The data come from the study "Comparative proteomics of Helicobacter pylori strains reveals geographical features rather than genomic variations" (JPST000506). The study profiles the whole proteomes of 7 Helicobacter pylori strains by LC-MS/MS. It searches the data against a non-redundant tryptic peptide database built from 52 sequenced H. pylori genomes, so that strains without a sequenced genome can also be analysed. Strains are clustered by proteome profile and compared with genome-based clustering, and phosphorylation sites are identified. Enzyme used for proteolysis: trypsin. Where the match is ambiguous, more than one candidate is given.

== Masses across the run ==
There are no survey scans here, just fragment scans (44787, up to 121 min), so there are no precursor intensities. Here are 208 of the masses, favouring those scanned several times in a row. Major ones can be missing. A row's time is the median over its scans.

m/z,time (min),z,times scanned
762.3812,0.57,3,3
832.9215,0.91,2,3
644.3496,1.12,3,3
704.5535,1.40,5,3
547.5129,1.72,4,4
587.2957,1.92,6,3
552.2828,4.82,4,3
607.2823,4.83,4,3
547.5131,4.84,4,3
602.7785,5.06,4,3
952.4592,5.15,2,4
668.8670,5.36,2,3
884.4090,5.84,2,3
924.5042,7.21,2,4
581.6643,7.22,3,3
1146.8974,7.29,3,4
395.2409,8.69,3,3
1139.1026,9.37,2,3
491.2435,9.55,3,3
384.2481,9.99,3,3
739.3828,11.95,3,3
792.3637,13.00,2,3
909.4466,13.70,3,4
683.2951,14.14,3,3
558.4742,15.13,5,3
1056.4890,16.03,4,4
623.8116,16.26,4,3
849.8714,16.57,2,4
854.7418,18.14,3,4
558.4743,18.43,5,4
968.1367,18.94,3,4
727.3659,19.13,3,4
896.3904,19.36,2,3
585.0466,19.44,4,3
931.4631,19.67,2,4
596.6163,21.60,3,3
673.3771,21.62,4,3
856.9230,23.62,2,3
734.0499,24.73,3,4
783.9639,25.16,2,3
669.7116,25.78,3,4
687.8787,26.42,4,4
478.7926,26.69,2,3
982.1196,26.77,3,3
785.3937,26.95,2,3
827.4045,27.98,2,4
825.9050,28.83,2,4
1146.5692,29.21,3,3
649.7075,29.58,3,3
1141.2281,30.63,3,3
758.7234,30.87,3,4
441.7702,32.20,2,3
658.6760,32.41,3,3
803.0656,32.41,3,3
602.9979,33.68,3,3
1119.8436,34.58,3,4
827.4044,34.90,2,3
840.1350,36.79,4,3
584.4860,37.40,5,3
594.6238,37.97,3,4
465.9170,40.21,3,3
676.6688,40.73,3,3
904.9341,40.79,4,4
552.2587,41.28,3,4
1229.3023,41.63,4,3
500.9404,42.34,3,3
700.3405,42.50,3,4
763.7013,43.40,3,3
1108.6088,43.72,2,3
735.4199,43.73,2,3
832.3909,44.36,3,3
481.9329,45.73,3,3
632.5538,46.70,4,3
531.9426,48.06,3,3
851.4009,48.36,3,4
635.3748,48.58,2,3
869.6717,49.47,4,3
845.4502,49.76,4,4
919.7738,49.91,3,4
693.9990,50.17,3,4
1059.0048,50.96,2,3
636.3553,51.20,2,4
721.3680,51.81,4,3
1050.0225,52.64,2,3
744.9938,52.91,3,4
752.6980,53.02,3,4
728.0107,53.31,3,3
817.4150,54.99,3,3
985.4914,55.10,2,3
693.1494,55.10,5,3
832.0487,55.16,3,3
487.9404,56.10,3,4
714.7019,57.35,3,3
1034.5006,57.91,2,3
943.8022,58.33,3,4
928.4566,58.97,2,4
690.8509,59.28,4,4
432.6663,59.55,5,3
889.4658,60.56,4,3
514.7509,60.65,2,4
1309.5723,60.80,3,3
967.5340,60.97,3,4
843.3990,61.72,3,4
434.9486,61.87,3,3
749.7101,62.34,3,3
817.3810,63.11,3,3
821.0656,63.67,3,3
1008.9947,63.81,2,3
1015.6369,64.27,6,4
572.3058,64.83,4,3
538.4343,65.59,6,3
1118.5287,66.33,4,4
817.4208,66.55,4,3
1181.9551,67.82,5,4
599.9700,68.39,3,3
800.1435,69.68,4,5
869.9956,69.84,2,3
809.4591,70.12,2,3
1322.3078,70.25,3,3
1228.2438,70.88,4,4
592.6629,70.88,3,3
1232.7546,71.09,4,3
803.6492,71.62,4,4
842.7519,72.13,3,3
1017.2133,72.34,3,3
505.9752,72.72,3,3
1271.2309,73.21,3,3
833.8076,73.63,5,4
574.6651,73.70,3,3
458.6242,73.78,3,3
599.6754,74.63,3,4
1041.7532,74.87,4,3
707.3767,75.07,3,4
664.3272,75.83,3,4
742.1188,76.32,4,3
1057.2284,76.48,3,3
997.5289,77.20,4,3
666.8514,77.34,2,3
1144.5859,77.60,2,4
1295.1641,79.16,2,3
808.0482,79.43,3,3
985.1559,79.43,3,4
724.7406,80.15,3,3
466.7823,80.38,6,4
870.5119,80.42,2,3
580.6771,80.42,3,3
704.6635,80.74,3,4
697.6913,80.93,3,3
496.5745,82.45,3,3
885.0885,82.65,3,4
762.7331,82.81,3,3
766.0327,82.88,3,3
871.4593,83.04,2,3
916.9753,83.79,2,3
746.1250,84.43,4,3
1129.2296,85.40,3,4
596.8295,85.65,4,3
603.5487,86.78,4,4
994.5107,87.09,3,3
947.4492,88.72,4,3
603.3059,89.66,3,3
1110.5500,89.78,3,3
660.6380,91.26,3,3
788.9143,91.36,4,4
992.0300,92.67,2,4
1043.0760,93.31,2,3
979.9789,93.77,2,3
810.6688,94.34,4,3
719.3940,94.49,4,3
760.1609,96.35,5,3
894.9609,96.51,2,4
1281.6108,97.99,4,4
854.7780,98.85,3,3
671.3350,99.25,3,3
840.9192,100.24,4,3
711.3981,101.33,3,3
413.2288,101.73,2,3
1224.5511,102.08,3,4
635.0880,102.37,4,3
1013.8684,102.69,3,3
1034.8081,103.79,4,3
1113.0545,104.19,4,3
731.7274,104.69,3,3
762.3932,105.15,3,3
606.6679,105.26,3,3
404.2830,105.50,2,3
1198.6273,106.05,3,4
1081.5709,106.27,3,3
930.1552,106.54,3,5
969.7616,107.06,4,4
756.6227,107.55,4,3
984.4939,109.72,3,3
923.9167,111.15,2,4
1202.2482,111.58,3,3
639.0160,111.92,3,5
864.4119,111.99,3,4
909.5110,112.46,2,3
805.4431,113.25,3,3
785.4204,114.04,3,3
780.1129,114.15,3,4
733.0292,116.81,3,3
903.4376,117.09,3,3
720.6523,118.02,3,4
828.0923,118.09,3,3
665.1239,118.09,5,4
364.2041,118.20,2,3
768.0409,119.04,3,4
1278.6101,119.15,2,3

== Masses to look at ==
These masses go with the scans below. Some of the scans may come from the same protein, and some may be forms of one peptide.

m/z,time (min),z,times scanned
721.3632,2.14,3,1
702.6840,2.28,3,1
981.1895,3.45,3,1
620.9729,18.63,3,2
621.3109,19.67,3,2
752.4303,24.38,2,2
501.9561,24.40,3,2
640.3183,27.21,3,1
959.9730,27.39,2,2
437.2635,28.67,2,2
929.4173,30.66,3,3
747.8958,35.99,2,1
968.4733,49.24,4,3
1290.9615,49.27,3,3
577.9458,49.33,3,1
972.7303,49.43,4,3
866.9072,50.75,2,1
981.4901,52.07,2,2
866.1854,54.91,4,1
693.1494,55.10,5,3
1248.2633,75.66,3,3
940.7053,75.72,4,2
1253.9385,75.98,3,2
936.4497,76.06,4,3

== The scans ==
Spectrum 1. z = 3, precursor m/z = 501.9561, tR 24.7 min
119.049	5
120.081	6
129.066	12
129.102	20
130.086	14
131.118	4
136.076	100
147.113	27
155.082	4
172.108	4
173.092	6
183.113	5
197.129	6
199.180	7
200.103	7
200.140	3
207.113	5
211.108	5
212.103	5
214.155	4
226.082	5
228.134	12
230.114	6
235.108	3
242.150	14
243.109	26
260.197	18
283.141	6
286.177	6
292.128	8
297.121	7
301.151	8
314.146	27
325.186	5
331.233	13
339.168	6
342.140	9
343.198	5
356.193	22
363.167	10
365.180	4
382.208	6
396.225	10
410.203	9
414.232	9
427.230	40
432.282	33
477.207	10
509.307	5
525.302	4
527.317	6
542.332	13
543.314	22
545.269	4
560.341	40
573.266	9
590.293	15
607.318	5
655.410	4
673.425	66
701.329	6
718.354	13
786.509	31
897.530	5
Peptide candidates: {"LNQAYQILQTALK": "good", "INQAYQILQTALK": "speculative"}
Protein: a variant or close relative of Adhesin-binding fucosylated histo-blood group antigen (babB, Q7WV78)
Fragment annotation (top candidate): y(1) at 147.113, y(2) at 260.197, y(3) at 331.233, y(4) at 432.282, y(5) at 560.341, y(6) at 673.425, y(7) at 786.509, b(2) at 228.134, b(3) at 356.193, b(4) at 427.230, b(5) at 590.293, b(6) at 718.354, y(1)-H2O at 129.102, y(1)-NH3 at 130.086, y(5)-H2O at 542.332, y(5)-NH3 at 543.314, y(6)-H2O at 655.410, b(2)-NH3 at 211.108, b(3)-NH3 at 339.168, b(4)-NH3 at 410.203, b(5)-NH3 at 573.266, b(6)-NH3 at 701.329, a(2) at 200.140, int(TA-H2O) at 155.082, int(QA-CO) at 172.108, int(TA) at 173.092, int(QA) at 200.103, int(AY-CO) at 207.113, int(QT-H2O) at 212.103, int(QI-CO) at 214.155, int(QT) at 230.114, int(AY) at 235.108, int(QI) at 242.150, int(NQ) at 243.109, int(QTA-H2O) at 283.141, int(TAL) at 286.177, int(YQ) at 292.128, int(QTA) at 301.151, int(NQA) at 314.146, int(LQT-H2O) at 325.186, int(LQT) at 343.198, int(QAY) at 363.167, int(LQTA) at 414.232, int(NQAY) at 477.207, Imm-Y at 136.076

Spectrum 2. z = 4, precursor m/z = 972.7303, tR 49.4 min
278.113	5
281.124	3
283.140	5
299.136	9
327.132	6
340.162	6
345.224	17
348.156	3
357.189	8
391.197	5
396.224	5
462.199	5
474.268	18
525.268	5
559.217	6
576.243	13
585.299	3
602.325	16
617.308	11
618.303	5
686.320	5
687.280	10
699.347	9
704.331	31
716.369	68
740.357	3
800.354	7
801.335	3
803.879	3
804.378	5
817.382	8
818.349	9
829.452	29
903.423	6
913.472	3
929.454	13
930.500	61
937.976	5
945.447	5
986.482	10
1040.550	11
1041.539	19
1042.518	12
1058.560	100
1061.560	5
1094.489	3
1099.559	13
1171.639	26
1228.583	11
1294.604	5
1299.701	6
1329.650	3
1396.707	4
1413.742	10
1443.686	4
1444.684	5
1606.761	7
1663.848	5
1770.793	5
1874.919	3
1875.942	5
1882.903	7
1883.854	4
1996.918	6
Peptide candidates: {"KNNPYSPQGIETNYYLNQNAYNQIQTINQELGR with an M+2 precursor": "good"}
Protein: a variant or close relative of Adhesin-binding fucosylated histo-blood group antigen (babB, Q7WV78)
Fragment annotation: y(3) at 345.224, y(4) at 474.268, y(5) at 602.325, y(6) at 716.369, y(7) at 829.452, y(8) at 930.500, y(9) at 1058.560, y(10) at 1171.639, y(11) at 1299.701, y(12) at 1413.742, b(3) at 357.189, b(5) at 617.308, b(6) at 704.331, b(8) at 929.454, b(9) at 986.482, b(10) at 1099.559, b(11) at 1228.583, b(12) at 1329.650, b(13) at 1443.686, b(14) at 1606.761, b(14)++ at 803.879, b(16) at 1882.903, b(17) at 1996.918, y(5)-NH3 at 585.299, y(6)-NH3 at 699.347, y(8)-NH3 at 913.472, y(9)-H2O at 1040.550, y(9)-NH3 at 1041.539, y(12)-NH3 at 1396.707, b(3)-NH3 at 340.162, b(6)-H2O at 686.320, int(NY) at 278.113, int(PQG) at 283.140, int(YY) at 327.132, int(PYS) at 348.156, int(YLN) at 391.197, int(PQGI) at 396.224, int(NPYS) at 462.199, int(PQGIE) at 525.268, b(14)++ isotope at 804.378, b(13) isotope at 1444.684

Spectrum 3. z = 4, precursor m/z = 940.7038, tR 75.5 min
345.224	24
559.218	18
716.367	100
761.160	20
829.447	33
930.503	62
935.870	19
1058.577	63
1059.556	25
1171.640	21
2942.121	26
Peptide candidates: {"NNPYSPQGIDTNYYLNQNSYNQIQTINQELGR": "speculative", "NNPYSPQGIETNYYLNQNAYNQIQTINQELGR with an M+2 precursor": "speculative"}
Fragment annotation (top candidate): y(3) at 345.224, y(6) at 716.367, y(7) at 829.447, y(8) at 930.503, y(10) at 1171.640, b(5)-NH3 at 559.218

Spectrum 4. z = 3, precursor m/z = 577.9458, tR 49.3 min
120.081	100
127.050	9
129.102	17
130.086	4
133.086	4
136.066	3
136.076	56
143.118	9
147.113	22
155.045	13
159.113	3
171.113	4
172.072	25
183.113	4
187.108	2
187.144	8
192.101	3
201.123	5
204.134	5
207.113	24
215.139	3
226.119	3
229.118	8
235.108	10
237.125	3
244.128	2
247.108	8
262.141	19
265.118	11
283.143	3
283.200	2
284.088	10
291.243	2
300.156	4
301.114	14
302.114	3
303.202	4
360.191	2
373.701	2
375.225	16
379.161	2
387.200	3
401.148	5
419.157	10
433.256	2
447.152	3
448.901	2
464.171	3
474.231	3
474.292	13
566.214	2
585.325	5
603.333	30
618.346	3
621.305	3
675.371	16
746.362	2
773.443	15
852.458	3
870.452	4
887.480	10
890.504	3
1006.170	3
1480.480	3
Peptide candidates: {"GNEYFSFNGIEVLDK": "firm"}
Protein: ATP synthase gamma chain (atpG, P56082)
Fragment annotation: y(1) at 147.113, y(2) at 262.141, y(3) at 375.225, y(4) at 474.292, y(5) at 603.333, y(7) at 773.443, y(8) at 887.480, b(2) at 172.072, b(3) at 301.114, b(4) at 464.171, y(1)-H2O at 129.102, y(1)-NH3 at 130.086, y(2)-H2O at 244.128, y(5)-H2O at 585.325, y(8)-NH3 at 870.452, b(2)-NH3 at 155.045, b(3)-NH3 at 284.088, b(4)-NH3 at 447.152, int(GI-CO) at 143.118, int(GI) at 171.113, int(EV-CO) at 201.123, int(FS-CO) at 207.113, int(EV) at 229.118, int(FS) at 235.108, int(GIE) at 300.156, Imm-F at 120.081, Imm-Y at 136.076

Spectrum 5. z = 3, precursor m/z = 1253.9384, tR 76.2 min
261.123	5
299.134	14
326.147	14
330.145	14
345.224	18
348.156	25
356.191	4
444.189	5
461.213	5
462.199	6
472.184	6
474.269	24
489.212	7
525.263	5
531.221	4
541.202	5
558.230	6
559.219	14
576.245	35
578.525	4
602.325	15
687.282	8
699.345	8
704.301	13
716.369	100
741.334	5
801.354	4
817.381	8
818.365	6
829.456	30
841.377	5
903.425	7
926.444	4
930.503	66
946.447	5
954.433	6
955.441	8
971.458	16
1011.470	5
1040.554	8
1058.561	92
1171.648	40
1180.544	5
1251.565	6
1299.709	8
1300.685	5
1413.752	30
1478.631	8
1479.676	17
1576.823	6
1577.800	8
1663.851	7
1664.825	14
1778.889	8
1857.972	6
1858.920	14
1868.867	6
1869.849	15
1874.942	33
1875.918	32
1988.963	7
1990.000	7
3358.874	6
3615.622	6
Peptide candidates: {"NNPYSPQGIDTNYYLNQNSYNQIQTINQELGR": "fair", "NNPYSPQGIETNYYLNQNAYNQIQTINQELGR with an M+2 precursor": "speculative"}
Fragment annotation (top candidate): y(3) at 345.224, y(4) at 474.269, y(5) at 602.325, y(6) at 716.369, y(7) at 829.456, y(8) at 930.503, y(9) at 1058.561, y(10) at 1171.648, y(11) at 1299.709, y(12) at 1413.752, y(13) at 1576.823, y(14) at 1663.851, b(3) at 326.147, b(4) at 489.212, b(5) at 576.245, b(7) at 801.354, b(9) at 971.458, y(6)-NH3 at 699.345, y(9)-H2O at 1040.554, b(4)-NH3 at 472.184, b(5)-H2O at 558.230, b(5)-NH3 at 559.219, b(9)-NH3 at 954.433, a(4) at 461.213, int(PY) at 261.123, int(PYS-H2O) at 330.145, int(PYS) at 348.156, int(NQNS) at 444.189, int(NPYS) at 462.199, b(9)-NH3 isotope at 955.441

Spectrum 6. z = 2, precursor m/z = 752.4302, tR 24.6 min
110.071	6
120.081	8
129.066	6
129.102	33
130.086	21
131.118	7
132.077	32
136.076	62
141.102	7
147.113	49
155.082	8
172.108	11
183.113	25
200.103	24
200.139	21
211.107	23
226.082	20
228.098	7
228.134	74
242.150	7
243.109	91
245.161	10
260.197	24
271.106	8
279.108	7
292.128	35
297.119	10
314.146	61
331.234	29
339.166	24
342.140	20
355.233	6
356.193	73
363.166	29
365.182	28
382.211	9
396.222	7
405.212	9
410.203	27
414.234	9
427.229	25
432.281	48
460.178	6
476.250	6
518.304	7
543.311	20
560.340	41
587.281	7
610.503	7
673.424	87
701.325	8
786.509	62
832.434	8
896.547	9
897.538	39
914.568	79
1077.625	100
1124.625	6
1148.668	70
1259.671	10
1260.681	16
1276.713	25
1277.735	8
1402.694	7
The same neutral mass as scan 1, in a different charge state and at about the same time. Recurring here: that scan's b(4), y(1), y(2), y(3), y(4), y(5), y(6) and y(7).
Peptide candidates: {"LNQAYQILQTALK": "good", "INQAYQILQTALK": "speculative"}
Protein: a variant or close relative of Adhesin-binding fucosylated histo-blood group antigen (babB, Q7WV78)
Fragment annotation (top candidate): y(1) at 147.113, y(2) at 260.197, y(3) at 331.234, y(4) at 432.281, y(5) at 560.340, y(6) at 673.424, y(7) at 786.509, y(8) at 914.568, y(9) at 1077.625, y(10) at 1148.668, b(2) at 228.134, b(3) at 356.193, b(4) at 427.229, y(1)-H2O at 129.102, y(1)-NH3 at 130.086, y(5)-NH3 at 543.311, y(8)-NH3 at 897.538, b(2)-NH3 at 211.107, b(3)-NH3 at 339.166, b(4)-NH3 at 410.203, b(6)-NH3 at 701.325, a(2) at 200.139, int(QA-CO) at 172.108, int(QA) at 200.103, int(QI) at 242.150, int(NQ) at 243.109, int(YQ) at 292.128, int(NQA) at 314.146, int(QIL) at 355.233, int(QAY) at 363.166, int(YQI) at 405.212, int(LQTA) at 414.234, int(AYQI) at 476.250, Imm-Y at 136.076

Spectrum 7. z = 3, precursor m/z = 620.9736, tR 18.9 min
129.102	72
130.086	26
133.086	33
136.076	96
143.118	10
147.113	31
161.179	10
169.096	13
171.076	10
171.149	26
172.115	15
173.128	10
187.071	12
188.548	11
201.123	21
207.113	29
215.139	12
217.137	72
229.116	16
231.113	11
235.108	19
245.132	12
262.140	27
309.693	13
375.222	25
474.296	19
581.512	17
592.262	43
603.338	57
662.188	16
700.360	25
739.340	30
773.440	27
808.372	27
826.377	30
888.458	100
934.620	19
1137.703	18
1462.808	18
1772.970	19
Against scan 4, the neutral mass is about 129.08 Da heavier. Recurring here: scan 4's y(1), y(2), y(3), y(4), y(5) and y(7).
Peptide candidates: {"KGNEYFSFN[Deamidated]GIEVLDK": "good"}
Protein: ATP synthase gamma chain (atpG, P56082)
Fragment annotation: y(1) at 147.113, y(2) at 262.140, y(3) at 375.222, y(4) at 474.296, y(5) at 603.338, y(7) at 773.440, y(8) at 888.458, b(5) at 592.262, b(6) at 739.340, b(7) at 826.377, y(1)-H2O at 129.102, y(1)-NH3 at 130.086, b(2)-NH3 at 169.096, b(7)-H2O at 808.372, int(FS-CO) at 207.113, int(FS) at 235.108, Imm-Y at 136.076

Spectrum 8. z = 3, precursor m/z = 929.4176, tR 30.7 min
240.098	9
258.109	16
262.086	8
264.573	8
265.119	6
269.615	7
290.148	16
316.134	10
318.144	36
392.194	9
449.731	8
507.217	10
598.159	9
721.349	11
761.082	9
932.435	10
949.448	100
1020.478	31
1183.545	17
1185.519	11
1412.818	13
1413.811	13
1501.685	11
Peptide candidates: {"STSITC[Carbamidomethyl]SLN[Deamidated]GYTPGYYAPMSIENMK": "good"}
Protein: a variant or close relative of Adhesin-binding fucosylated histo-blood group antigen (babB, Q7WV78)
Fragment annotation: y(3) at 392.194, y(6) at 721.349, y(8) at 949.448, y(9) at 1020.478, y(10) at 1183.545, b(11) at 1185.519, y(8)-NH3 at 932.435, b(3)-H2O at 258.109, int(TC[Carbamidomethyl]) at 262.086, int(YT) at 265.119, int(PMS) at 316.134, int(PGY) at 318.144

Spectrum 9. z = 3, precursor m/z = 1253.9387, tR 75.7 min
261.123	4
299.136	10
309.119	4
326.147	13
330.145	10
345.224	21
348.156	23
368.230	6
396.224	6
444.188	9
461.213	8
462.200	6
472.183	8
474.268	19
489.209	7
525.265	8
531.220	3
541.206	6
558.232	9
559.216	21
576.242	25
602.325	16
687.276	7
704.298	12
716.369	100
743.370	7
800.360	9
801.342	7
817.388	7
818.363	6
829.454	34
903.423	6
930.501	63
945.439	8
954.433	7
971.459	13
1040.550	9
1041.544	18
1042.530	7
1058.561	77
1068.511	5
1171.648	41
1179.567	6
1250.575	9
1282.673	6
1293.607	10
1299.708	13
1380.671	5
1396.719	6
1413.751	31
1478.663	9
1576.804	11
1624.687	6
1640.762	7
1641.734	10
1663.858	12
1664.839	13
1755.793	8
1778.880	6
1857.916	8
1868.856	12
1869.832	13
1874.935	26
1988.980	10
Peptide candidates: {"NNPYSPQGIETNYYLNQNAYNQIQTINQELGR with an M+2 precursor": "good"}
Protein: a variant or close relative of Adhesin-binding fucosylated histo-blood group antigen (babB, Q7WV78)
Fragment annotation: y(3) at 345.224, y(4) at 474.268, y(5) at 602.325, y(6) at 716.369, y(7) at 829.454, y(8) at 930.501, y(9) at 1058.561, y(10) at 1171.648, y(11) at 1299.708, y(12) at 1413.751, y(13) at 1576.804, b(3) at 326.147, b(4) at 489.209, b(5) at 576.242, b(9) at 971.459, b(13) at 1478.663, b(14) at 1641.734, b(16) at 1868.856, y(9)-H2O at 1040.550, y(9)-NH3 at 1041.544, y(11)-NH3 at 1282.673, y(12)-NH3 at 1396.719, b(3)-NH3 at 309.119, b(4)-NH3 at 472.183, b(5)-H2O at 558.232, b(5)-NH3 at 559.216, b(9)-NH3 at 954.433, b(14)-NH3 at 1624.687, a(4) at 461.213, int(PY) at 261.123, int(PYS-H2O) at 330.145, int(PYS) at 348.156, int(PQGI) at 396.224, int(NPYS) at 462.200, int(PQGIE) at 525.265

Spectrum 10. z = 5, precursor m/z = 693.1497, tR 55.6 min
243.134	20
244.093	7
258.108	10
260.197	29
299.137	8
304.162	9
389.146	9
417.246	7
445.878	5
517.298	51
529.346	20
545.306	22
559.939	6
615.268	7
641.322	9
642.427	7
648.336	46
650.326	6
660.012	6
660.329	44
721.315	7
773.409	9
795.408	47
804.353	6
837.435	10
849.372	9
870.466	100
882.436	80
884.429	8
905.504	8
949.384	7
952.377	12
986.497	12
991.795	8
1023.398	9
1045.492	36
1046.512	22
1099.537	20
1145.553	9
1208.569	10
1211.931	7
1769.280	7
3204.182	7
Peptide candidates: {"GSDHAAQHGIELGVKIPTINTNYYSFMGAELK": "good"}
Protein: Adhesin-binding fucosylated histo-blood group antigen (babB, Q7WV78)
Fragment annotation: y(2) at 260.197, y(5) at 517.298, y(6) at 648.336, y(7) at 795.408, y(8) at 882.436, y(9) at 1045.492, y(10) at 1208.569, int(GAE) at 258.108, int(MGAE) at 389.146, int(PTINTN) at 641.322

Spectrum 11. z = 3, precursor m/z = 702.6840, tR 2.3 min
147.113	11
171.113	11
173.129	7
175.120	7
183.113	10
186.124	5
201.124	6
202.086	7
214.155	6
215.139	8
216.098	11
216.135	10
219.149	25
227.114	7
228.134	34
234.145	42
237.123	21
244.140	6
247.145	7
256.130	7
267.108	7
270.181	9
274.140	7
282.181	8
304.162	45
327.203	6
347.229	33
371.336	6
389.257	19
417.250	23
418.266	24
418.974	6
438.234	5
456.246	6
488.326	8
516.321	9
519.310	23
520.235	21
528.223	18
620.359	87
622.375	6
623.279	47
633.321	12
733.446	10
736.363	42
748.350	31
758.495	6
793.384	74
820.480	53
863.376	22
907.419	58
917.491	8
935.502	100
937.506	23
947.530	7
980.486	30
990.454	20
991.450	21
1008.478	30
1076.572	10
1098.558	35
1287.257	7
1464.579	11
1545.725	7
Peptide candidates: {"SRYSELGNTYN[Deamidated]SITTALSK": "firm"}
Protein: Adhesin-binding fucosylated histo-blood group antigen (babB, Q7WV78)
Fragment annotation: y(1) at 147.113, y(2) at 234.145, y(3) at 347.229, y(4) at 418.266, y(5) at 519.310, y(6) at 620.359, y(7) at 733.446, y(8) at 820.480, y(9) at 935.502, y(10) at 1098.558, b(2) at 244.140, b(5) at 623.279, b(6) at 736.363, b(7) at 793.384, b(8) at 907.419, b(9) at 1008.478, y(2)-H2O at 216.135, y(4)-NH3++ at 201.124, y(9)-H2O at 917.491, b(2)-NH3 at 227.114, b(9)-H2O at 990.454, b(9)-NH3 at 991.450, a(9) at 980.486, int(LG) at 171.113, int(IT) at 215.139, int(NT) at 216.098, int(TTA-H2O) at 256.130, int(TTA) at 274.140

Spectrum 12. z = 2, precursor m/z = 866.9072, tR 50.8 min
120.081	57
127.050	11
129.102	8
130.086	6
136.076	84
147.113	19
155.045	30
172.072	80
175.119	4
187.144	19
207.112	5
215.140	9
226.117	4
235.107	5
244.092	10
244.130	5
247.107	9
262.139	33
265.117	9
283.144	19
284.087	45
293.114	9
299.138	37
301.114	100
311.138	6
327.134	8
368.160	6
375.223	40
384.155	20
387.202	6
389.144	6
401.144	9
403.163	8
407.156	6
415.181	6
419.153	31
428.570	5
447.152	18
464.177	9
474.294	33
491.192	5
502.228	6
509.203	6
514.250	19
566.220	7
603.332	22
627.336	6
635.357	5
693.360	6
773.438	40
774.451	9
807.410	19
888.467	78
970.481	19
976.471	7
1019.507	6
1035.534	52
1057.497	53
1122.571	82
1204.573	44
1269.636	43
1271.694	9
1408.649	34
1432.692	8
Compared with scan 4, the neutral mass is about 0.98 Da heavier. Recurring here: scan 4's b(3), b(4), y(1), y(2), y(3), y(4), y(5) and y(7). Shifted by that mass: that scan's y(8) to 888.467.
Peptide candidates: {"GNEYFSFN[Deamidated]GIEVLDK": "firm"}
Protein: ATP synthase gamma chain (atpG, P56082)
Fragment annotation: y(1) at 147.113, y(2) at 262.139, y(3) at 375.223, y(4) at 474.294, y(5) at 603.332, y(7) at 773.438, y(8) at 888.467, y(9) at 1035.534, y(10) at 1122.571, y(11) at 1269.636, y(12) at 1432.692, b(2) at 172.072, b(3) at 301.114, b(4) at 464.177, y(1)-H2O at 129.102, y(1)-NH3 at 130.086, y(2)-H2O at 244.130, b(2)-NH3 at 155.045, b(3)-NH3 at 284.087, b(4)-NH3 at 447.152, int(FS-CO) at 207.112, int(FS) at 235.107, int(NE) at 244.092, int(EY-CO) at 265.117, int(YF-CO) at 283.144, int(EY) at 293.114, int(YF) at 311.138, int(NEY-H2O) at 389.144, int(NEY) at 407.156, int(N[Deamidated]GIE) at 415.181, Imm-F at 120.081, Imm-Y at 136.076

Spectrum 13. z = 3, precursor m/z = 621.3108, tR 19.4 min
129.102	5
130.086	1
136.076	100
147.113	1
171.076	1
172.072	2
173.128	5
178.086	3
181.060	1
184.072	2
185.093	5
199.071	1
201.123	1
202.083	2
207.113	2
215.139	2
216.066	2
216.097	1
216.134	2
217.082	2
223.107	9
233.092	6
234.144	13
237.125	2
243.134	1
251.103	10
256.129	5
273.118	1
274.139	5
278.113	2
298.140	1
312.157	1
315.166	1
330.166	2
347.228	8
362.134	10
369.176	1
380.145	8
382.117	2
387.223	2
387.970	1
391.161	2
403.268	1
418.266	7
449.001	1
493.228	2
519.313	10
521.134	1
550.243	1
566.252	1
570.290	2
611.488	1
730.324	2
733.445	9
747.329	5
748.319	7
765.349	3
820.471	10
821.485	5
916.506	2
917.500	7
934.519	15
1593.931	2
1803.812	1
Against scan 11, the neutral mass is about 244.12 Da lighter. Recurring here: that scan's y(1), y(2), y(3), y(4), y(5), y(7) and y(8).
Peptide candidates: {"YSELGNTYNSITTALSK": "firm"}
Protein: Adhesin-binding fucosylated histo-blood group antigen (babB, Q7WV78)
Fragment annotation: y(1) at 147.113, y(2) at 234.144, y(3) at 347.228, y(4) at 418.266, y(5) at 519.313, y(7) at 733.445, y(8) at 820.471, y(9) at 934.519, b(2) at 251.103, b(3) at 380.145, b(4) at 493.228, y(1)-H2O at 129.102, y(1)-NH3 at 130.086, y(2)-H2O at 216.134, y(4)-NH3++ at 201.123, y(9)-H2O at 916.506, y(9)-NH3 at 917.500, b(2)-H2O at 233.092, b(3)-H2O at 362.134, b(7)-H2O at 747.329, b(7)-NH3 at 748.319, a(2) at 223.107, int(GN) at 172.072, int(NS-H2O) at 184.072, int(SE-H2O) at 199.071, int(NS) at 202.083, int(IT) at 215.139, int(NT) at 216.097, int(SE) at 217.082, int(EL) at 243.134, int(TTA-H2O) at 256.129, int(GNT) at 273.118, int(TTA) at 274.139, int(YN) at 278.113, int(SEL-H2O) at 312.157, int(NSI) at 315.166, int(SEL) at 330.166, int(ITTA) at 387.223, Imm-Y at 136.076

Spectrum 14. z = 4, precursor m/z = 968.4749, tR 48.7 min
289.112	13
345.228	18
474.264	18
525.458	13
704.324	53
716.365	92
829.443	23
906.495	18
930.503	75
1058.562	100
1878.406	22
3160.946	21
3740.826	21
Peptide candidates: {"KNNPYSPQGIETNYYLNPNSYNQIQTINQELGR": "tentative"}
Protein: a variant or close relative of Adhesin-binding fucosylated histo-blood group antigen (babB, Q7WV78), if the peptide is right
Fragment annotation: y(3) at 345.228, y(4) at 474.264, y(6) at 716.365, y(7) at 829.443, y(8) at 930.503, y(9) at 1058.562, b(6) at 704.324

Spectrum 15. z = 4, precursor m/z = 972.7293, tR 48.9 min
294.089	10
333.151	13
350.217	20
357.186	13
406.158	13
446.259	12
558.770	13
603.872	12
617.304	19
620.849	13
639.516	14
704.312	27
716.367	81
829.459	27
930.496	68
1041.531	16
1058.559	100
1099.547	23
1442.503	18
Peptide candidates: {"KNNPYSPQGIETNYYLNQNSYNQVQTINQELGR": "speculative", "KNNPYSPQGIETNYYLNQNAYNQIQTINQELGR with an M+2 precursor": "speculative", "KNNPYSPQGIDTNYYLNQNTYNQVQTINQELGR": "speculative", "KNNPYSPQGIDTNYYLNQNSYNQIQTINQELGR": "speculative"}
Fragment annotation (top candidate): y(6) at 716.367, y(7) at 829.459, y(8) at 930.496, y(9) at 1058.559, b(3) at 357.186, b(5) at 617.304, b(10) at 1099.547, y(9)-NH3 at 1041.531

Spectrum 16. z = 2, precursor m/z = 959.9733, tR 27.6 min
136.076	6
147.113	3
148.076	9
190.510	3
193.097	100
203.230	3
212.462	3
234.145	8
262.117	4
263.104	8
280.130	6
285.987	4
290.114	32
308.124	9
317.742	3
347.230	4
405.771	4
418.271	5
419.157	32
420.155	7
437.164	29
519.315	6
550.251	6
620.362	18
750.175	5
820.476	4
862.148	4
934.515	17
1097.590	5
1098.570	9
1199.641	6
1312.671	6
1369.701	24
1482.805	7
Compared with scan 13, this peptide measures about 57.02 Da heavier. Shared peaks include that scan's y(1), y(2), y(3), y(4), y(5), y(8) and y(9). Moved by the same mass: that scan's b(2) to 308.124, b(3) to 437.164, b(4) to 550.251.
Peptide candidates: {"[Carbamidomethyl]-YSELGNTYNSITTALSK": "fair"}
Protein: Adhesin-binding fucosylated histo-blood group antigen (babB, Q7WV78), if the peptide is right
Fragment annotation: y(1) at 147.113, y(2) at 234.145, y(3) at 347.230, y(4) at 418.271, y(5) at 519.315, y(6) at 620.362, y(8) at 820.476, y(9) at 934.515, y(10) at 1097.590, y(12) at 1312.671, y(13) at 1369.701, y(14) at 1482.805, b(2) at 308.124, b(3) at 437.164, b(4) at 550.251, b(2)-H2O at 290.114, b(3)-H2O at 419.157, a(1) at 193.097, a(2) at 280.130, Imm-Y at 136.076

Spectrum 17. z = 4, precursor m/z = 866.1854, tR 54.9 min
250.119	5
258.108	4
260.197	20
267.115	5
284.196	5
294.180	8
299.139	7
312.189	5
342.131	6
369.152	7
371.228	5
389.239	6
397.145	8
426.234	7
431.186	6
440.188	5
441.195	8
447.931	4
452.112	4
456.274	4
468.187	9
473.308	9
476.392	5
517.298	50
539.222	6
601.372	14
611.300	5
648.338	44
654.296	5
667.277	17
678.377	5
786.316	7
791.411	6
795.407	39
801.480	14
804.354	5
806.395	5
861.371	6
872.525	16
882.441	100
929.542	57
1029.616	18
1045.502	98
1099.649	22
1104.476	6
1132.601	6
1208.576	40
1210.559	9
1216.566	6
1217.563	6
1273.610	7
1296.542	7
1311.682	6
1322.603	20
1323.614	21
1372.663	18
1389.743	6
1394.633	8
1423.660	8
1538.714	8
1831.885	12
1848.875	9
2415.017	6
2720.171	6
Same neutral mass as scan 10, at another charge. The peaks in common include that scan's y(2), y(5), y(6), y(7), y(8), y(9) and y(10).
Peptide candidates: {"GSDHAAQHGIELGVKIPTINTNYYSFMGAELK": "firm"}
Protein: Adhesin-binding fucosylated histo-blood group antigen (babB, Q7WV78)
Fragment annotation: y(2) at 260.197, y(3) at 389.239, y(5) at 517.298, y(6) at 648.338, y(7) at 795.407, y(8) at 882.441, y(9) at 1045.502, y(10) at 1208.576, y(11) at 1322.603, y(12) at 1423.660, y(16) at 1848.875, b(4) at 397.145, b(5) at 468.187, b(6) at 539.222, b(7) at 667.277, b(8) at 804.354, b(9) at 861.371, b(9)++ at 431.186, b(12) at 1216.566, b(13) at 1273.610, b(14) at 1372.663, y(3)-H2O at 371.228, y(16)-NH3 at 1831.885, b(8)-H2O at 786.316, a(4) at 369.152, a(5) at 440.188, int(GAE) at 258.108, int(PTIN) at 426.234, b(12) isotope at 1217.563, y(11) isotope at 1323.614

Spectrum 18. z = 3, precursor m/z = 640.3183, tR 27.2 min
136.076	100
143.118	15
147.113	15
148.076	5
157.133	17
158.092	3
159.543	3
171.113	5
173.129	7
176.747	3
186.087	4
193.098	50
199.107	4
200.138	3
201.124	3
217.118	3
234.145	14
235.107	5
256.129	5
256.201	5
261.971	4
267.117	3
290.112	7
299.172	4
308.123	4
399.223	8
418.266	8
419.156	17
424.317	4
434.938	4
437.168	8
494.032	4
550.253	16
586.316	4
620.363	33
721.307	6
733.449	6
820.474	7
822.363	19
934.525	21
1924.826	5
Against scan 13, the neutral mass is about 57.02 Da heavier. Shared peaks include that scan's y(1), y(2), y(4), y(7), y(8) and y(9). Moved by the same mass: scan 13's b(2) to 308.123, b(3) to 437.168, b(4) to 550.253.
Peptide candidates: {"[Carbamidomethyl]-YSELGNTYNSITTALSK": "fair"}
Protein: Adhesin-binding fucosylated histo-blood group antigen (babB, Q7WV78), if the peptide is right
Fragment annotation: y(1) at 147.113, y(2) at 234.145, y(4) at 418.266, y(6) at 620.363, y(7) at 733.449, y(8) at 820.474, y(9) at 934.525, b(2) at 308.123, b(3) at 437.168, b(4) at 550.253, b(6) at 721.307, b(7) at 822.363, y(2)-NH3 at 217.118, y(4)-NH3++ at 201.124, b(2)-H2O at 290.112, b(3)-H2O at 419.156, a(1) at 193.098, int(LG-CO) at 143.118, int(LG) at 171.113, Imm-Y at 136.076

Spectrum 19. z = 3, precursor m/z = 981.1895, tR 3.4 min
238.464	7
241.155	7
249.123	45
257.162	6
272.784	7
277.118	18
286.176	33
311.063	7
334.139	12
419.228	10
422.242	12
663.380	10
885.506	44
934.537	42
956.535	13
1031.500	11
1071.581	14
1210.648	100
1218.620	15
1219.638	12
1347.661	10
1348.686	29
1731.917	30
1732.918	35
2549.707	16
Peptide candidates: no confident match

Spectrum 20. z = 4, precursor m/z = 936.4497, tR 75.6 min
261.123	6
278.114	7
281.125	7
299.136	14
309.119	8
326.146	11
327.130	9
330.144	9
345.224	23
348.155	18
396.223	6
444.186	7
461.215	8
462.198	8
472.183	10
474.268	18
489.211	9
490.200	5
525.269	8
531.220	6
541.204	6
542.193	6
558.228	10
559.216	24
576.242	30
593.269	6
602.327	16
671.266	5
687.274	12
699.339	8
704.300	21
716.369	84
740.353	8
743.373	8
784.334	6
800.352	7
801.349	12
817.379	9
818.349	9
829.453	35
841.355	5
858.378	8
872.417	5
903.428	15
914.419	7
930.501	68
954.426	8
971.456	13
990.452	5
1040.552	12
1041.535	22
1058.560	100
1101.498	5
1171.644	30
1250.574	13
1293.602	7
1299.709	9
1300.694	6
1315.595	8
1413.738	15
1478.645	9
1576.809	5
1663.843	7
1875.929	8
Peptide candidates: {"NNPYSPQGIETNYYLNPNSYNQIQTINQELGR": "firm"}
Protein: a variant or close relative of Adhesin-binding fucosylated histo-blood group antigen (babB, Q7WV78)
Fragment annotation: y(3) at 345.224, y(4) at 474.268, y(5) at 602.327, y(6) at 716.369, y(7) at 829.453, y(8) at 930.501, y(9) at 1058.560, y(10) at 1171.644, y(11) at 1299.709, y(12) at 1413.738, y(13) at 1576.809, y(14) at 1663.843, b(3) at 326.146, b(4) at 489.211, b(5) at 576.242, b(7) at 801.349, b(8) at 858.378, b(9) at 971.456, b(12) at 1315.595, b(13) at 1478.645, y(6)-NH3 at 699.339, y(9)-H2O at 1040.552, y(9)-NH3 at 1041.535, b(3)-NH3 at 309.119, b(4)-NH3 at 472.183, b(5)-H2O at 558.228, b(5)-NH3 at 559.216, b(7)-NH3 at 784.334, b(8)-NH3 at 841.355, b(9)-NH3 at 954.426, a(4) at 461.215, int(PY) at 261.123, int(NY) at 278.114, int(PNS-H2O) at 281.125, int(PNS) at 299.136, int(PYS-H2O) at 330.144, int(PYS) at 348.155, int(PQGI) at 396.223, int(NPYS) at 462.198, int(PQGIE) at 525.269, int(PNSYNQ) at 704.300

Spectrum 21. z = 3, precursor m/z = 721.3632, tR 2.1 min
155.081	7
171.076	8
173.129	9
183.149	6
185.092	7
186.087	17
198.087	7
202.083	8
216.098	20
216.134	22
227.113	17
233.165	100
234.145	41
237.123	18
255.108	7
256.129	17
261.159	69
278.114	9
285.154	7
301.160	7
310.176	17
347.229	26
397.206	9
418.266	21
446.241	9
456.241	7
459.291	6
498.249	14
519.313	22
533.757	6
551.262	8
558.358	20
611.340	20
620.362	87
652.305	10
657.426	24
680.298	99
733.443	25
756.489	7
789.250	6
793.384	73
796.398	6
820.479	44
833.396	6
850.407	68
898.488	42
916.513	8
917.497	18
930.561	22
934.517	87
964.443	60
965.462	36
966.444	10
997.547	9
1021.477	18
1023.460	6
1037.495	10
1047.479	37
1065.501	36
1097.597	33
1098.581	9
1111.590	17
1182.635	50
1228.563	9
Peptide candidates: {"[Carbamidomethyl]-SRYSELGNTYNSITTALSK": "tentative", "SRYSE[Carbamidomethyl]LGNTYNSITTALSK": "speculative"}
Protein: Adhesin-binding fucosylated histo-blood group antigen (babB, Q7WV78), if the peptide is right
Fragment annotation (top candidate): y(2) at 234.145, y(3) at 347.229, y(4) at 418.266, y(5) at 519.313, y(6) at 620.362, y(7) at 733.443, y(8) at 820.479, y(9) at 934.517, y(10) at 1097.597, b(2) at 301.160, b(4) at 551.262, b(5) at 680.298, b(6) at 793.384, b(7) at 850.407, b(8) at 964.443, b(9) at 1065.501, b(10) at 1228.563, y(2)-H2O at 216.134, y(9)-H2O at 916.513, y(9)-NH3 at 917.497, b(9)-H2O at 1047.479, a(5) at 652.305, a(9) at 1037.495, int(NT-H2O) at 198.087, int(NS) at 202.083, int(NT) at 216.098, int(YN) at 278.114, int(LGN) at 285.154

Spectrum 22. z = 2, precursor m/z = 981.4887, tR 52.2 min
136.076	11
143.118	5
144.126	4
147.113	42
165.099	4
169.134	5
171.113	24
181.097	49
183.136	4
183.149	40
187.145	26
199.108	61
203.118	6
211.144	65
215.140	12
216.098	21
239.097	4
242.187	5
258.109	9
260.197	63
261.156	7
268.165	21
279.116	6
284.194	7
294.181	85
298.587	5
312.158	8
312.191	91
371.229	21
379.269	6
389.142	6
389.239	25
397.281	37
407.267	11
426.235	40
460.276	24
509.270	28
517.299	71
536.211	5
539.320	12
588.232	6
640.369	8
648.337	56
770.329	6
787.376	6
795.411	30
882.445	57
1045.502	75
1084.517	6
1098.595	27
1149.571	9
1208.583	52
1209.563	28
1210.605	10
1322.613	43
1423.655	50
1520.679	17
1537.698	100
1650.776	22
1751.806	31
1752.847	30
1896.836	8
Compared with scan 10, the neutral mass is about 1499.75 Da lighter. Recurring here: scan 10's y(2), y(5), y(6), y(7), y(8) and y(9).
Peptide candidates: {"IPTINTNYYSFMGAELK": "firm"}
Protein: Adhesin-binding fucosylated histo-blood group antigen (babB, Q7WV78)
Fragment annotation: y(1) at 147.113, y(2) at 260.197, y(3) at 389.239, y(4) at 460.276, y(5) at 517.299, y(6) at 648.337, y(7) at 795.411, y(8) at 882.445, y(9) at 1045.502, y(11) at 1322.613, y(12) at 1423.655, y(13) at 1537.698, y(14) at 1650.776, b(2) at 211.144, b(3) at 312.191, b(5) at 539.320, b(6) at 640.369, y(2)-H2O at 242.187, y(3)-H2O at 371.229, y(13)-NH3 at 1520.679, b(3)-H2O at 294.181, b(4)-H2O at 407.267, a(2) at 183.149, a(3) at 284.194, int(PT-CO) at 171.113, int(PT-H2O) at 181.097, int(TI-CO) at 187.145, int(PT) at 199.108, int(TI) at 215.140, int(NT) at 216.098, int(GAE) at 258.109, int(FM) at 279.116, int(PTIN) at 426.235, Imm-Y at 136.076

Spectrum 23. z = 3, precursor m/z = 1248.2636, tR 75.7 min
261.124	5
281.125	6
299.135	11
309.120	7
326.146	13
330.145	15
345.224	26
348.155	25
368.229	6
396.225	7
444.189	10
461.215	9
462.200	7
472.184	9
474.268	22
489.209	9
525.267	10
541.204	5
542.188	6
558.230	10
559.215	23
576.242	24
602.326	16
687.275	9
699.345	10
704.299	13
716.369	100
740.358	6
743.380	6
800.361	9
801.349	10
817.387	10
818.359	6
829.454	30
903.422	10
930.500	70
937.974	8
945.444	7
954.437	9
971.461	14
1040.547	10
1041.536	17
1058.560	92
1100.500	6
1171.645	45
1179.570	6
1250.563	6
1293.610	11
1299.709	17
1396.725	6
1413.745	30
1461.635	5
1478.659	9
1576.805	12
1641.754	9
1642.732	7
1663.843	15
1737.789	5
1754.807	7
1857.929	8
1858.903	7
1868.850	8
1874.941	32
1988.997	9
The same neutral mass as scan 20, in a different charge state and at about the same time. Recurring here: that scan's y(7), y(8), y(9), y(10), y(11), y(12), y(13) and y(14).
Peptide candidates: {"NNPYSPQGIETNYYLNPNSYNQIQTINQELGR": "firm"}
Protein: a variant or close relative of Adhesin-binding fucosylated histo-blood group antigen (babB, Q7WV78)
Fragment annotation: y(3) at 345.224, y(4) at 474.268, y(5) at 602.326, y(6) at 716.369, y(7) at 829.454, y(8) at 930.500, y(9) at 1058.560, y(10) at 1171.645, y(11) at 1299.709, y(12) at 1413.745, y(13) at 1576.805, y(14) at 1663.843, y(16) at 1874.941, y(16)++ at 937.974, y(17) at 1988.997, b(3) at 326.146, b(4) at 489.209, b(5) at 576.242, b(7) at 801.349, b(9) at 971.461, b(10) at 1100.500, b(13) at 1478.659, b(15) at 1754.807, b(16) at 1868.850, y(6)-NH3 at 699.345, y(9)-H2O at 1040.547, y(9)-NH3 at 1041.536, y(12)-NH3 at 1396.725, y(16)-NH3 at 1857.929, b(3)-NH3 at 309.120, b(4)-NH3 at 472.184, b(5)-H2O at 558.230, b(5)-NH3 at 559.215, b(9)-NH3 at 954.437, b(13)-NH3 at 1461.635, b(15)-NH3 at 1737.789, a(4) at 461.215, int(PY) at 261.124, int(PNS-H2O) at 281.125, int(PNS) at 299.135, int(PYS-H2O) at 330.145, int(PYS) at 348.155, int(PQGI) at 396.225, int(NPYS) at 462.200, int(PQGIE) at 525.267, int(PNSYNQ) at 704.299

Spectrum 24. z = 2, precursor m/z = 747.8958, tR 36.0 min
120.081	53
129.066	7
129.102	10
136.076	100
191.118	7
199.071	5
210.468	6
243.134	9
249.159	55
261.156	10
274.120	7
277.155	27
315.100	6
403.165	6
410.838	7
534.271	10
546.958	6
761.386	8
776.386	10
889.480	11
Peptide candidates: {"LYESLLEIC[Carbamidomethyl]LNK": "good"}
Protein: Bifunctional diaminohydroxyphosphoribosylaminopyrimidine deaminase/5-amino-6-(5-phosphoribosylamino)uracil reductase (F7209_02475, A0ABD6HHX0)
Fragment annotation: y(2) at 261.156, y(4) at 534.271, y(7) at 889.480, b(2) at 277.155, y(1)-H2O at 129.102, a(2) at 249.159, int(LE) at 243.134, int(IC[Carbamidomethyl]) at 274.120, int(EIC[Carbamidomethyl]) at 403.165, Imm-Y at 136.076

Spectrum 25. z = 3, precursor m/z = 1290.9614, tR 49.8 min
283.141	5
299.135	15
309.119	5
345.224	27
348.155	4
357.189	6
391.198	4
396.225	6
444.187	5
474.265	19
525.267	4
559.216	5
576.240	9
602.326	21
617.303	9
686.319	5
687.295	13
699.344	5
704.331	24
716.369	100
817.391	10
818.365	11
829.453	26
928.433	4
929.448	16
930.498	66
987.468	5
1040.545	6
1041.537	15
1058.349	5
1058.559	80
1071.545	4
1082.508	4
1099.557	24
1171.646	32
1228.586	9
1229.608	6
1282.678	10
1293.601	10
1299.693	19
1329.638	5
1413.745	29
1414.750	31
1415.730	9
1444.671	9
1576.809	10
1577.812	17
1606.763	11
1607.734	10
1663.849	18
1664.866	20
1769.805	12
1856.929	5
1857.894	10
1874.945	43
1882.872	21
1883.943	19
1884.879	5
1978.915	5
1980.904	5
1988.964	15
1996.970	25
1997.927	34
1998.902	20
Relative to scan 20, this peptide measures about 128.09 Da heavier. Recurring here: scan 20's y(7), y(8), y(9), y(10), y(11), y(12), y(13) and y(14). Moved by the same mass: scan 20's b(4) to 617.303 (b(5) here), b(5) to 704.331 (b(6) here), b(7) to 929.448 (b(8) here), b(9) to 1099.557 (b(10) here), b(13) to 1606.763 (b(14) here).
Peptide candidates: {"KNNPYSPQGIETNYYLNPNSYNQIQTINQELGR": "firm"}
Protein: a variant or close relative of Adhesin-binding fucosylated histo-blood group antigen (babB, Q7WV78)
Fragment annotation: y(3) at 345.224, y(4) at 474.265, y(5) at 602.326, y(6) at 716.369, y(7) at 829.453, y(8) at 930.498, y(9) at 1058.559, y(10) at 1171.646, y(11) at 1299.693, y(12) at 1413.745, y(13) at 1576.809, y(14) at 1663.849, y(16) at 1874.945, y(17) at 1988.964, b(3) at 357.189, b(5) at 617.303, b(6) at 704.331, b(8) at 929.448, b(10) at 1099.557, b(11) at 1228.586, b(12) at 1329.638, b(14) at 1606.763, b(15) at 1769.805, b(16) at 1882.872, b(17) at 1996.970, y(6)-NH3 at 699.344, y(9)-H2O at 1040.545, y(9)-NH3 at 1041.537, y(11)-NH3 at 1282.678, y(16)-H2O at 1856.929, y(16)-NH3 at 1857.894, b(6)-H2O at 686.319, b(10)-NH3 at 1082.508, b(17)-H2O at 1978.915, int(PQG) at 283.141, int(PNS) at 299.135, int(PYS) at 348.155, int(YLN) at 391.198, int(PQGI) at 396.225, int(PQGIE) at 525.267, int(PNSYN) at 576.240, y(12) isotope at 1414.750, y(13) isotope at 1577.812, y(14) isotope at 1664.866

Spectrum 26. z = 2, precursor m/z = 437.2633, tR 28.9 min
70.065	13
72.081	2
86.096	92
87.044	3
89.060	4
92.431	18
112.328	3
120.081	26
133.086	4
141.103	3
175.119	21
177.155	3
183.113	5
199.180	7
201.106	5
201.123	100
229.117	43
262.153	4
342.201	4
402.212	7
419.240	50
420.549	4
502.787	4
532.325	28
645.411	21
Peptide candidates: {"DLLLPFR": "good"}
Protein: Bifunctional diaminohydroxyphosphoribosylaminopyrimidine deaminase/5-amino-6-(5-phosphoribosylamino)uracil reductase (F7209_02475, A0ABD6HHX0)
Fragment annotation: y(1) at 175.119, y(3) at 419.240, y(4) at 532.325, y(5) at 645.411, b(2) at 229.117, b(3) at 342.201, y(3)-NH3 at 402.212, a(2) at 201.123, Imm-P at 70.065, Imm-L/I at 86.096, Imm-F at 120.081

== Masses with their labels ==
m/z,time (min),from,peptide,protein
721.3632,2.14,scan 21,[Carbamidomethyl]-SRYSELGNTYNSITTALSK (only a guess),"babB, if the peptide is right"
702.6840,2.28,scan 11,SRYSELGNTYN[Deamidated]SITTALSK,babB
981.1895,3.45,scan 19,unknown,-
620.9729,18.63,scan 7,KGNEYFSFN[Deamidated]GIEVLDK,atpG
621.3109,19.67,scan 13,YSELGNTYNSITTALSK,babB
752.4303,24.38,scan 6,LNQAYQILQTALK,a variant or close relative of babB
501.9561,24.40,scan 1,LNQAYQILQTALK,a variant or close relative of babB
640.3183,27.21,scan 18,[Carbamidomethyl]-YSELGNTYNSITTALSK (uncertain),"babB, if the peptide is right"
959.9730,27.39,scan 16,[Carbamidomethyl]-YSELGNTYNSITTALSK (uncertain),"babB, if the peptide is right"
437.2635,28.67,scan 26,DLLLPFR,Bifunctional diaminohydroxyphosphoribosylaminopyrimidine deaminase/5-amino-6-(5-phosphoribosylamino)uracil reductase (A0ABD6HHX0)
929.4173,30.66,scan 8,STSITC[Carbamidomethyl]SLN[Deamidated]GYTPGYYAPMSIENMK,a variant or close relative of babB
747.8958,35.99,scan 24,LYESLLEIC[Carbamidomethyl]LNK,Bifunctional diaminohydroxyphosphoribosylaminopyrimidine deaminase/5-amino-6-(5-phosphoribosylamino)uracil reductase (A0ABD6HHX0)
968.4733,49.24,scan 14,KNNPYSPQGIETNYYLNPNSYNQIQTINQELGR (uncertain),"a variant or close relative of babB, if the peptide is right"
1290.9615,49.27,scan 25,KNNPYSPQGIETNYYLNPNSYNQIQTINQELGR,a variant or close relative of babB
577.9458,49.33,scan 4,GNEYFSFNGIEVLDK,atpG
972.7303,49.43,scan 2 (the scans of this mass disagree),KNNPYSPQGIETNYYLNQNAYNQIQTINQELGR with an M+2 precursor,a variant or close relative of babB
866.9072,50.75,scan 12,GNEYFSFN[Deamidated]GIEVLDK,atpG
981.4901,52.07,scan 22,IPTINTNYYSFMGAELK,babB
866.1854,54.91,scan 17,GSDHAAQHGIELGVKIPTINTNYYSFMGAELK,babB
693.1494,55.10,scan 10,GSDHAAQHGIELGVKIPTINTNYYSFMGAELK,babB
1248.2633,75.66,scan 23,NNPYSPQGIETNYYLNPNSYNQIQTINQELGR,a variant or close relative of babB
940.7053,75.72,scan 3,NNPYSPQGIDTNYYLNQNSYNQIQTINQELGR (only a guess),-
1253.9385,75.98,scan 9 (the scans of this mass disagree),NNPYSPQGIETNYYLNQNAYNQIQTINQELGR with an M+2 precursor,a variant or close relative of babB
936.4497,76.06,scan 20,NNPYSPQGIETNYYLNPNSYNQIQTINQELGR,a variant or close relative of babB

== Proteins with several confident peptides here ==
- Scans 1, 2, 6, 8, 9, 10, 11, 13, 17, 20, 22, 23 and 25: 10 peptides of Adhesin-binding fucosylated histo-blood group antigen (babB, Q7WV78) or of its close relatives. Scans 14, 16, 18 and 21 may belong here too.
- Scans 4, 7 and 12: 2 peptides of ATP synthase gamma chain (atpG, P56082). These scans cover residues 129-144 of its 301 residues.
- Scans 24 and 26: 2 peptides of Bifunctional diaminohydroxyphosphoribosylaminopyrimidine deaminase/5-amino-6-(5-phosphoribosylamino)uracil reductase (F7209_02475, A0ABD6HHX0). These scans cover residues 3-14 and 163-169 of its 344 residues.